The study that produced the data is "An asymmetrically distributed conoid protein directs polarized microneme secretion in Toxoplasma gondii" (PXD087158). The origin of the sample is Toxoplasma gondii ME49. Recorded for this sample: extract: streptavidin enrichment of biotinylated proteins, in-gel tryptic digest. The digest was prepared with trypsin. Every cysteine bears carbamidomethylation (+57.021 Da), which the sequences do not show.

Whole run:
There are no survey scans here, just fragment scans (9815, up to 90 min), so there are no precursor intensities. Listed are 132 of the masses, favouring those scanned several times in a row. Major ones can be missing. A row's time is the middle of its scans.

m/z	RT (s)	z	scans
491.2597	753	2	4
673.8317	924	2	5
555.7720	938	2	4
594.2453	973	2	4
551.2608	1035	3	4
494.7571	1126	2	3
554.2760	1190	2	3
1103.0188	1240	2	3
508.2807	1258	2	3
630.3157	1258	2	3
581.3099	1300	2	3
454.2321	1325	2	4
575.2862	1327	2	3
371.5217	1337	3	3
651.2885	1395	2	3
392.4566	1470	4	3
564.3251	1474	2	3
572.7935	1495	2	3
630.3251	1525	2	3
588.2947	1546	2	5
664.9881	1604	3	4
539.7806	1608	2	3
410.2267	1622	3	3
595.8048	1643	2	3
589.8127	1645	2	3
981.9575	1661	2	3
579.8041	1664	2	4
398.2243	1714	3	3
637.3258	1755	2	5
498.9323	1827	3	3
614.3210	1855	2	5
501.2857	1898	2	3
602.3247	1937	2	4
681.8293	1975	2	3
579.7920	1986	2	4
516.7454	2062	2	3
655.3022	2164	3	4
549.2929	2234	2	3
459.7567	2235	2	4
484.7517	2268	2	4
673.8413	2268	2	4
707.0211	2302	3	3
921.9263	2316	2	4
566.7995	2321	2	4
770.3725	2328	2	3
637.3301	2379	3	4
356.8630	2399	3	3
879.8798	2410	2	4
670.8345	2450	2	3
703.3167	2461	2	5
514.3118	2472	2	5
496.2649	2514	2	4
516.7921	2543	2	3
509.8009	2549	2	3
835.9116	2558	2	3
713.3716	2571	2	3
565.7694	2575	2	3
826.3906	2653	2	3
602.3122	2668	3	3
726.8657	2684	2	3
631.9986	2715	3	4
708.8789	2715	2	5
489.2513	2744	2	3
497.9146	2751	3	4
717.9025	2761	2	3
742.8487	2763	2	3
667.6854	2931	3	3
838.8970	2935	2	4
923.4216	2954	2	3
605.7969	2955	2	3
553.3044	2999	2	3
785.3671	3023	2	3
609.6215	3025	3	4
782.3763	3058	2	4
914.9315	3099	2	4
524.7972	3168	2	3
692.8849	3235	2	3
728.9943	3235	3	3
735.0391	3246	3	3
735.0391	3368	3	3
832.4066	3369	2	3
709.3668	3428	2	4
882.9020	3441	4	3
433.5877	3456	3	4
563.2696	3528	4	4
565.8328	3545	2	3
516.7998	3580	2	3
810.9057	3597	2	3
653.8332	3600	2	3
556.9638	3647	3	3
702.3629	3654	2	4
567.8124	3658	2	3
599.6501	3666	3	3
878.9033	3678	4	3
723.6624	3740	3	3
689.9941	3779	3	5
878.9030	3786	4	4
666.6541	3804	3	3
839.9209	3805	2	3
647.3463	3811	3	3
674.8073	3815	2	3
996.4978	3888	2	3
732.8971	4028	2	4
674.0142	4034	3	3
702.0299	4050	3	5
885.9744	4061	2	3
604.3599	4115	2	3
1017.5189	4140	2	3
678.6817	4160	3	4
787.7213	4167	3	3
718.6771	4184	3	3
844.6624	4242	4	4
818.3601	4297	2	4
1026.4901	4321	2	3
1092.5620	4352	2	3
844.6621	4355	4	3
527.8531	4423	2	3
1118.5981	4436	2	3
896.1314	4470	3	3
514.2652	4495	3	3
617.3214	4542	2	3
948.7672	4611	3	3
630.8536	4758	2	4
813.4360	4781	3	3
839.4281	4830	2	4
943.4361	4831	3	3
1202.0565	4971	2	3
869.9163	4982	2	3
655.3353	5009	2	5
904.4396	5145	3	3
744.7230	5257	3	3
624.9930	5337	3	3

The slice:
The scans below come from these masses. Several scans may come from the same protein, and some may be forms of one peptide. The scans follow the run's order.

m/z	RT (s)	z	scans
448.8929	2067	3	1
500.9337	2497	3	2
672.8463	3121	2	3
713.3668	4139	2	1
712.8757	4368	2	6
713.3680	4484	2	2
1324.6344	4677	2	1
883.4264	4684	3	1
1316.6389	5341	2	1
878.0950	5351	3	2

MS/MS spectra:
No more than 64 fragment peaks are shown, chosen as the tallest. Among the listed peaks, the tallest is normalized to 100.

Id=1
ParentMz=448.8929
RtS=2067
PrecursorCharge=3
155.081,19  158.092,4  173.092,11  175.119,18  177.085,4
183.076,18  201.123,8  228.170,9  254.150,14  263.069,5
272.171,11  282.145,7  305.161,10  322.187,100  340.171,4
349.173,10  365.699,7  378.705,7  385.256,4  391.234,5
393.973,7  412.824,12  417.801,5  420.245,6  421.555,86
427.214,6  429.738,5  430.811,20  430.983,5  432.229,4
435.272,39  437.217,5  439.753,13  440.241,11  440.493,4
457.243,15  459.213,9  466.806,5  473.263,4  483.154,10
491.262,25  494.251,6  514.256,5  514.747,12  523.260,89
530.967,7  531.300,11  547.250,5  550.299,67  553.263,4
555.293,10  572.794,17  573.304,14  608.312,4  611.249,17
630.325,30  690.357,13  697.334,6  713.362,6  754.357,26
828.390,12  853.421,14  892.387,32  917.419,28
Possible sequences:
1. EAVKYGM[Oxidation]DIFR, probability 0.99
Source protein: pyruvate carboxylase (TGME49_284190, S8F846)
Explained peaks: {"158.092": "y1-17", "173.092": "a2", "175.119": "y1", "183.076": "b2-18", "228.170": "int. VK", "263.069": "int. M[Oxidation]D", "282.145": "b3-18", "305.161": "y2-17", "322.187": "y2", "349.173": "y5^2", "391.234": "int. VKY", "427.214": "y7-64^2", "435.272": "y3", "459.213": "y7^2", "483.154": "int. YGM[Oxidation]D", "491.262": "y8-64^2", "514.256": "y8-18^2", "514.747": "y8-17^2", "523.260": "y8^2", "550.299": "y4", "572.794": "y9^2", "573.304": "b5-18", "608.312": "y10^2", "630.325": "b6-18", "690.357": "y6-64", "697.334": "y5", "754.357": "y6", "853.421": "y7-64", "892.387": "b8-18", "917.419": "y7"}

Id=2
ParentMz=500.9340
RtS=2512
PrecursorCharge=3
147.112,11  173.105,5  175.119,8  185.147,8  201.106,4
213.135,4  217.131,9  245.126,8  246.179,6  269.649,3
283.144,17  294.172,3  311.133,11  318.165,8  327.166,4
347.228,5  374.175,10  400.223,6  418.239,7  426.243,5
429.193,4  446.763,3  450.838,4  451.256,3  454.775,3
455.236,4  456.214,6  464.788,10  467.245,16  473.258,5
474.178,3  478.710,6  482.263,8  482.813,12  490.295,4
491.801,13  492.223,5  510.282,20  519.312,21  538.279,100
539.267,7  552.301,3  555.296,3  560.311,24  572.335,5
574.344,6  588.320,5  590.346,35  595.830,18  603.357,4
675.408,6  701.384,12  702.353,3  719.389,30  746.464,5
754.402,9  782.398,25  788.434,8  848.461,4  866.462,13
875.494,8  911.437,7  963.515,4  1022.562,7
Possible sequences:
1. RFYAPFEATATVK, probability 0.99
Source protein: pyruvate carboxylase (TGME49_284190, S8F846)
Explained peaks: {"147.112": "y1", "217.131": "int. PF-28", "245.126": "int. PF", "246.179": "y2", "318.165": "b5^2", "347.228": "y3", "467.245": "b3", "473.258": "y9-18^2", "482.263": "y9^2", "510.282": "a4", "519.312": "y5", "538.279": "b4", "572.335": "y6-18", "590.346": "y6", "701.384": "y7-18", "702.353": "y7-17", "719.389": "y7", "754.402": "a6", "782.398": "b6", "848.461": "y8-18", "866.462": "y8", "911.437": "b7", "963.515": "y9"}

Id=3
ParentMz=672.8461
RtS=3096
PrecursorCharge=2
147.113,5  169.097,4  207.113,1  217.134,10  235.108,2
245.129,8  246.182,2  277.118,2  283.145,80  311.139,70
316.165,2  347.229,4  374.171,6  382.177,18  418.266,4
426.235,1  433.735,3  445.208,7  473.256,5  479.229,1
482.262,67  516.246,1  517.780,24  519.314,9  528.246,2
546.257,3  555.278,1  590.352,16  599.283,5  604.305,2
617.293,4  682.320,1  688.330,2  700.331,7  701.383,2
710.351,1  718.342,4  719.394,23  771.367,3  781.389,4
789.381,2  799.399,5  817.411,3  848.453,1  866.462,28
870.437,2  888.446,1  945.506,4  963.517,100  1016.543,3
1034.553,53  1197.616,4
Compared with scan 2, this peptide measures about 156.10 Da lighter. Recurring here: that scan's y2, y3, y5, y6, y7, y8, y9 and y9^2. Moved by the same mass: scan 2's b3 to 311.139 (b2 here), b4 to 382.177 (b3 here).
Possible sequences:
1. FYAPFEATATVK, probability 0.99
Source protein: pyruvate carboxylase (TGME49_284190, S8F846)
Explained peaks: {"147.113": "y1", "169.097": "int. AP", "207.113": "int. YA-28", "217.134": "int. PF-28", "235.108": "int. YA", "245.129": "int. PF", "246.182": "y2", "277.118": "int. FE", "283.145": "a2", "311.139": "b2", "316.165": "int. APF", "347.229": "y3", "374.171": "int. PFE", "382.177": "b3", "418.266": "y4", "433.735": "y8^2", "445.208": "int. APFE", "473.256": "y9-18^2", "479.229": "b4", "482.262": "y9^2", "517.780": "y10^2", "519.314": "y5", "546.257": "int. PFEAT", "590.352": "y6", "617.293": "int. PFEATA", "701.383": "y7-18", "719.394": "y7", "848.453": "y8-18", "866.462": "y8", "945.506": "y9-18", "963.517": "y9", "1016.543": "y10-18", "1034.553": "y10", "1197.616": "y11"}

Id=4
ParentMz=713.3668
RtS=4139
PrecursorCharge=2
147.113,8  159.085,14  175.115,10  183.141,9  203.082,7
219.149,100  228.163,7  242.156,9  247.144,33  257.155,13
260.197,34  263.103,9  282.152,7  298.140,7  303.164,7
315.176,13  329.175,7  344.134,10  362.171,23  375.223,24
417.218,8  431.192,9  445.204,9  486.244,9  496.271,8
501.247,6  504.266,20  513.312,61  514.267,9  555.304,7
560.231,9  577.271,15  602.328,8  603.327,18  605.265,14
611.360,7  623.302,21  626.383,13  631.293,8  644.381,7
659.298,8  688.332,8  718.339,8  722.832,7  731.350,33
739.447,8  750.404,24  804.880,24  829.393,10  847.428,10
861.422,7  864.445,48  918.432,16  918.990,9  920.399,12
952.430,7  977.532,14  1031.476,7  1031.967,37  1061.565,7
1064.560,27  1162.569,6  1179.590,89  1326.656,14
Possible sequences:
1. VFDSLNFVEN[Deamidated]LK, probability 0.99
Source protein: pyruvate carboxylase (TGME49_284190, S8F846)
Explained peaks: {"147.113": "y1", "219.149": "a2", "247.144": "b2", "260.197": "y2", "263.103": "int. FD", "362.171": "b3", "375.223": "y3", "431.192": "b4-18", "504.266": "y4", "659.298": "b6-17", "750.404": "y6", "864.445": "y7", "977.532": "y8", "1064.560": "y9", "1162.569": "y10-17", "1179.590": "y10", "1326.656": "y11"}

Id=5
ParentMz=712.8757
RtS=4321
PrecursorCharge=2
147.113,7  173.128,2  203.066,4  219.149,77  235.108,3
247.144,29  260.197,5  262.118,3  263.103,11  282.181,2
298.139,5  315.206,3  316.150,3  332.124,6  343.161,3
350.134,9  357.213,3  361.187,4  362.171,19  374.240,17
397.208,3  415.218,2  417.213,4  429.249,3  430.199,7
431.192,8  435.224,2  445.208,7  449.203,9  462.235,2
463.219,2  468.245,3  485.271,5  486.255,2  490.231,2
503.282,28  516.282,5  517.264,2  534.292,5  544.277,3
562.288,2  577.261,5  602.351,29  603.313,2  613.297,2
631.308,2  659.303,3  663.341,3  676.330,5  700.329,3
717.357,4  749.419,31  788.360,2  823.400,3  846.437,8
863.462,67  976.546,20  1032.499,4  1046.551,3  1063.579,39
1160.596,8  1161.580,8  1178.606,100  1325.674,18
Against scan 4, the neutral mass is about 0.98 Da lighter. Recurring here: that scan's b2, b3, y1 and y2. Moved by the same mass: scan 4's y3 to 374.240, y4 to 503.282, y6 to 749.419, y7 to 863.462, y8 to 976.546.
Possible sequences:
1. VFDSLNFVENLK, probability 0.99
Source protein: pyruvate carboxylase (TGME49_284190, S8F846)
Explained peaks: {"147.113": "y1", "203.066": "int. DS", "219.149": "a2", "235.108": "int. FD-28", "247.144": "b2", "260.197": "y2", "262.118": "int. NF", "263.103": "int. FD", "298.139": "int. DSL-18", "316.150": "int. DSL", "332.124": "int. FDS-18", "343.161": "int. VEN", "350.134": "int. FDS", "357.213": "y3-17", "361.187": "int. NFV", "362.171": "b3", "374.240": "y3", "431.192": "b4-18", "449.203": "b4", "462.235": "int. SLNF", "463.219": "int. FDSL", "485.271": "y4-18", "486.255": "y4-17", "490.231": "int. NFVE", "503.282": "y4", "534.292": "a5", "544.277": "b5-18", "562.288": "b5", "602.351": "y5", "659.303": "b6-17", "663.341": "y11^2", "676.330": "b6", "749.419": "y6", "823.400": "b7", "846.437": "y7-17", "863.462": "y7", "976.546": "y8", "1046.551": "y9-17", "1063.579": "y9", "1160.596": "y10-18", "1161.580": "y10-17", "1178.606": "y10", "1325.674": "y11"}

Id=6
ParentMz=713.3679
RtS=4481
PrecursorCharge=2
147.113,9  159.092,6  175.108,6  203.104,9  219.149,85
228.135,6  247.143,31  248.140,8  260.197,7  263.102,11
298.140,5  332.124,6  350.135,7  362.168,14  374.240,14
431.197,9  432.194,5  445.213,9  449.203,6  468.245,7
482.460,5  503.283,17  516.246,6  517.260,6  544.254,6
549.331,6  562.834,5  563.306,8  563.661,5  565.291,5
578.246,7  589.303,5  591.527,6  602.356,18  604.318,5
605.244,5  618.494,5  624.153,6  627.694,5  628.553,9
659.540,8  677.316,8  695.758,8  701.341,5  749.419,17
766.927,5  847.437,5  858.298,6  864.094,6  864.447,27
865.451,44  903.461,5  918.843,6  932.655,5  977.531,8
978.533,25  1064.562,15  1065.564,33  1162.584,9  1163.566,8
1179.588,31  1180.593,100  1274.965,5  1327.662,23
The same precursor as scan 4, but 6 min later. A modification may sit on another residue here, which would move the fragments between the two sites. Shared peaks include scan 4's b2, b3, y1, y2, y7, y8, y9 and y10.
Possible sequences:
1. VFDSLN[Deamidated]FVENLK, probability 0.99
Source protein: pyruvate carboxylase (TGME49_284190, S8F846)
Explained peaks: {"147.113": "y1", "219.149": "a2", "228.135": "int. NL", "247.143": "b2", "260.197": "y2", "263.102": "int. FD", "332.124": "int. FDS-18", "350.135": "int. FDS", "362.168": "b3", "374.240": "y3", "431.197": "b4-18", "449.203": "b4", "503.283": "y4", "602.356": "y5", "677.316": "b6", "749.419": "y6", "864.447": "y7", "977.531": "y8", "1064.562": "y9", "1179.588": "y10"}

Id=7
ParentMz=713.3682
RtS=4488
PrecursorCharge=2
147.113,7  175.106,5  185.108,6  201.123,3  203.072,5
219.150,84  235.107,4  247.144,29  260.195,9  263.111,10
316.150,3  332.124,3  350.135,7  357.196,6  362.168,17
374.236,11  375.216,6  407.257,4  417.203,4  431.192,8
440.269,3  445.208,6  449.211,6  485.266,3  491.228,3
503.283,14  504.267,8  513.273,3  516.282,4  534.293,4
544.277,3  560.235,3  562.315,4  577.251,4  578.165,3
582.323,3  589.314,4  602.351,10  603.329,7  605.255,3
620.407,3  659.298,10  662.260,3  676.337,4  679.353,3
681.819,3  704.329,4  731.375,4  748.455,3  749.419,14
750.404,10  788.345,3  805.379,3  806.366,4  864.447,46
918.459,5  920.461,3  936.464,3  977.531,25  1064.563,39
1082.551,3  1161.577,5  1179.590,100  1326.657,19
The same precursor as scan 6 and at about the same time. The peaks in common include scan 6's y3, y4, y5, y6, y7, y8, y9 and y10.
Possible sequences:
1. VFDSLN[Deamidated]FVENLK, probability 0.95
Source protein: pyruvate carboxylase (TGME49_284190, S8F846)
Explained peaks: {"147.113": "y1", "201.123": "int. SL", "219.150": "a2", "247.144": "b2", "260.195": "y2", "316.150": "int. DSL", "332.124": "int. FDS-18", "350.135": "int. FDS", "362.168": "b3", "374.236": "y3", "375.216": "y6^2", "431.192": "b4-18", "503.283": "y4", "544.277": "b5-18", "602.351": "y5", "659.298": "b6-18", "749.419": "y6", "806.366": "b7-18", "864.447": "y7", "977.531": "y8", "1064.563": "y9", "1161.577": "y10-18", "1179.590": "y10", "1326.657": "y11"}

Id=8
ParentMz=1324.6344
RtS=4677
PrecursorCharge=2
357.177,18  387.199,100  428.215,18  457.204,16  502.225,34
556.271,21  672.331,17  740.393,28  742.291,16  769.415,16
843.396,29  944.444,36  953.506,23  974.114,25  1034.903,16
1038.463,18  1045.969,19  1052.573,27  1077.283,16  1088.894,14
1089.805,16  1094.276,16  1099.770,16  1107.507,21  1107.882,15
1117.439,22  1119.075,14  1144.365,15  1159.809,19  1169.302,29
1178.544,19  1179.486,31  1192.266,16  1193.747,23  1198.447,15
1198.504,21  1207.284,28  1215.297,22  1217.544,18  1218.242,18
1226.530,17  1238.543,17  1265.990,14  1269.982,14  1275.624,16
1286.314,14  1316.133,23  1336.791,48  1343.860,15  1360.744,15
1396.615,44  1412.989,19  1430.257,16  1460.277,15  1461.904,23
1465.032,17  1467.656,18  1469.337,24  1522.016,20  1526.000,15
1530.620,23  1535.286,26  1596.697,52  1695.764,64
Possible sequences:
1. LGIDAAGAAGGVVEAAM[Oxidation]AYTGNVADPDR, probability 0.90
Source protein: pyruvate carboxylase (TGME49_284190, S8F846)
Explained peaks: {"357.177": "int. GIDA", "387.199": "y3", "502.225": "y4", "672.331": "y6", "740.393": "b9", "843.396": "y8", "944.444": "y9", "953.506": "b12", "1045.969": "y22-17^2", "1052.573": "b13", "1107.507": "y10", "1178.544": "y11", "1316.133": "prec-17^2", "1396.615": "y13", "1467.656": "y14", "1596.697": "y15", "1695.764": "y16"}

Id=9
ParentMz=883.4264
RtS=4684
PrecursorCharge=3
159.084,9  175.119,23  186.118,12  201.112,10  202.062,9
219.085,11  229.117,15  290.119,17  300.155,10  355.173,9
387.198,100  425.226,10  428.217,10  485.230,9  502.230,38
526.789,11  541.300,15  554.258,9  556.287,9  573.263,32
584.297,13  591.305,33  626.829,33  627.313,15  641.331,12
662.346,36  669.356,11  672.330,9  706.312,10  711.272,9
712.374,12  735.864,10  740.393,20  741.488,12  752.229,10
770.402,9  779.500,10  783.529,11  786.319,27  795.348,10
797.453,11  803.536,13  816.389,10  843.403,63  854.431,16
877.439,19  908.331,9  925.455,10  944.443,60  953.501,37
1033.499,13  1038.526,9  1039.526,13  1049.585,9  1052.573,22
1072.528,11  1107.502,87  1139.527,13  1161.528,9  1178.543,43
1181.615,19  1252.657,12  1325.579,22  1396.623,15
The same neutral mass as scan 8, in a different charge state and at about the same time. Recurring here: that scan's y3, y4, y6, y8, y9, y10, y11 and y13.
Possible sequences:
1. LGIDAAGAAGGVVEAAM[Oxidation]AYTGNVADPDR, probability 0.99
Source protein: pyruvate carboxylase (TGME49_284190, S8F846)
Explained peaks: {"175.119": "y1", "229.117": "int. ID", "290.119": "int. AAM[Oxidation]", "300.155": "int. IDA", "387.198": "y3", "502.230": "y4", "541.300": "b6", "554.258": "y10^2", "573.263": "y5", "669.356": "b8", "672.330": "y6", "740.393": "b9", "843.403": "y8", "854.431": "b11", "944.443": "y9", "953.501": "b12", "1052.573": "b13", "1107.502": "y10", "1178.543": "y11", "1181.615": "b14", "1252.657": "b15", "1325.579": "y12", "1396.623": "y13"}

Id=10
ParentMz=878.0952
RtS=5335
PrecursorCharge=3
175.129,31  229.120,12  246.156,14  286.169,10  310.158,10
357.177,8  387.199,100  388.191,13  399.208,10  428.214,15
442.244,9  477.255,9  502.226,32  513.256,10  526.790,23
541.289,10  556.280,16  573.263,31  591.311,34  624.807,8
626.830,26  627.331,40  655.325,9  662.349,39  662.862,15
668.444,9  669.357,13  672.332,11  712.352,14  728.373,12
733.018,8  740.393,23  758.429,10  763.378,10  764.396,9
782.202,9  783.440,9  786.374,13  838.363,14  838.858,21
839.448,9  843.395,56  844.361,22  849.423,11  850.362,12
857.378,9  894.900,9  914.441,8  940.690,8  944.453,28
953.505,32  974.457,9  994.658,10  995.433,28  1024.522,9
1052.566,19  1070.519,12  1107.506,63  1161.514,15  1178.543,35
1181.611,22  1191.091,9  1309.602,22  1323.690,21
Relative to scan 8, the neutral mass is about 15.99 Da lighter. The peaks in common include that scan's b12, b13, y3, y4, y6, y8, y10 and y11.
Possible sequences:
1. LGIDAAGAAGGVVEAAMAYTGNVADPDR, probability 0.99
Source protein: pyruvate carboxylase (TGME49_284190, S8F846)
Explained peaks: {"229.120": "int. ID", "357.177": "int. GIDA", "387.199": "y3", "502.226": "y4", "573.263": "y5", "669.357": "b8", "672.332": "y6", "740.393": "b9", "786.374": "y7", "843.395": "y8", "953.505": "b12", "1052.566": "b13", "1107.506": "y10", "1161.514": "y11-17", "1178.543": "y11", "1181.611": "b14", "1323.690": "b16"}

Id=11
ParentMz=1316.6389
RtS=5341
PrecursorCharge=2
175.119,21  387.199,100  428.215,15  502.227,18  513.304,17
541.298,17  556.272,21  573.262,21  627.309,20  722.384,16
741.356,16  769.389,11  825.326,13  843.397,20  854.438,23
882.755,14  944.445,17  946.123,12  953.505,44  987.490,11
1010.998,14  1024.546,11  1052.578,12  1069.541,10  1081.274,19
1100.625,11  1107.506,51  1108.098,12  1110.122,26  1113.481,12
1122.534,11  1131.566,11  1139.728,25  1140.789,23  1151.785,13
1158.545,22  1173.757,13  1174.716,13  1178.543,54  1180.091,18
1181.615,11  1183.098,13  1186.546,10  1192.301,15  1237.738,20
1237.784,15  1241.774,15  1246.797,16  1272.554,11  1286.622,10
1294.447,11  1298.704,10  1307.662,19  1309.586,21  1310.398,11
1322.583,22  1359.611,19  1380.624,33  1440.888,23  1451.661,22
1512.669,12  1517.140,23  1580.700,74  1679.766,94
Same neutral mass as scan 10, in a different charge state and at about the same time. Shared peaks include scan 10's b13, b14, y3, y4, y5, y8, y10 and y11.
Possible sequences:
1. LGIDAAGAAGGVVEAAMAYTGNVADPDR, probability 0.99
Source protein: pyruvate carboxylase (TGME49_284190, S8F846)
Explained peaks: {"175.119": "y1", "387.199": "y3", "502.227": "y4", "513.304": "a6", "541.298": "b6", "573.262": "y5", "722.384": "b9-18", "843.397": "y8", "854.438": "b11", "944.445": "y9", "953.505": "b12", "1052.578": "b13", "1107.506": "y10", "1178.543": "y11", "1181.615": "b14", "1309.586": "y12", "1380.624": "y13", "1451.661": "y14", "1580.700": "y15", "1679.766": "y16"}

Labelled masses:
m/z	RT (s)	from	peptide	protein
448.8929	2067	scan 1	EAVKYGM[Oxidation]DIFR	pyruvate carboxylase (S8F846)
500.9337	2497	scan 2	RFYAPFEATATVK	pyruvate carboxylase (S8F846)
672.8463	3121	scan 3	FYAPFEATATVK	pyruvate carboxylase (S8F846)
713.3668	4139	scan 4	VFDSLNFVEN[Deamidated]LK	pyruvate carboxylase (S8F846)
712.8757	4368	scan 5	VFDSLNFVENLK	pyruvate carboxylase (S8F846)
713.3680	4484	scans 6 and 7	VFDSLN[Deamidated]FVENLK	pyruvate carboxylase (S8F846)
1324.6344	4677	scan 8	LGIDAAGAAGGVVEAAM[Oxidation]AYTGNVADPDR	pyruvate carboxylase (S8F846)
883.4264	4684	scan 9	LGIDAAGAAGGVVEAAM[Oxidation]AYTGNVADPDR	pyruvate carboxylase (S8F846)
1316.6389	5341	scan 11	LGIDAAGAAGGVVEAAMAYTGNVADPDR	pyruvate carboxylase (S8F846)
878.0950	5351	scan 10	LGIDAAGAAGGVVEAAMAYTGNVADPDR	pyruvate carboxylase (S8F846)

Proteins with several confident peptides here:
- Scans 1, 2, 3, 4, 5, 6, 7, 8, 9, 10 and 11: 5 peptides of pyruvate carboxylase (TGME49_284190, S8F846). These scans cover residues 879-929 and 1057-1069 of its 1391 residues.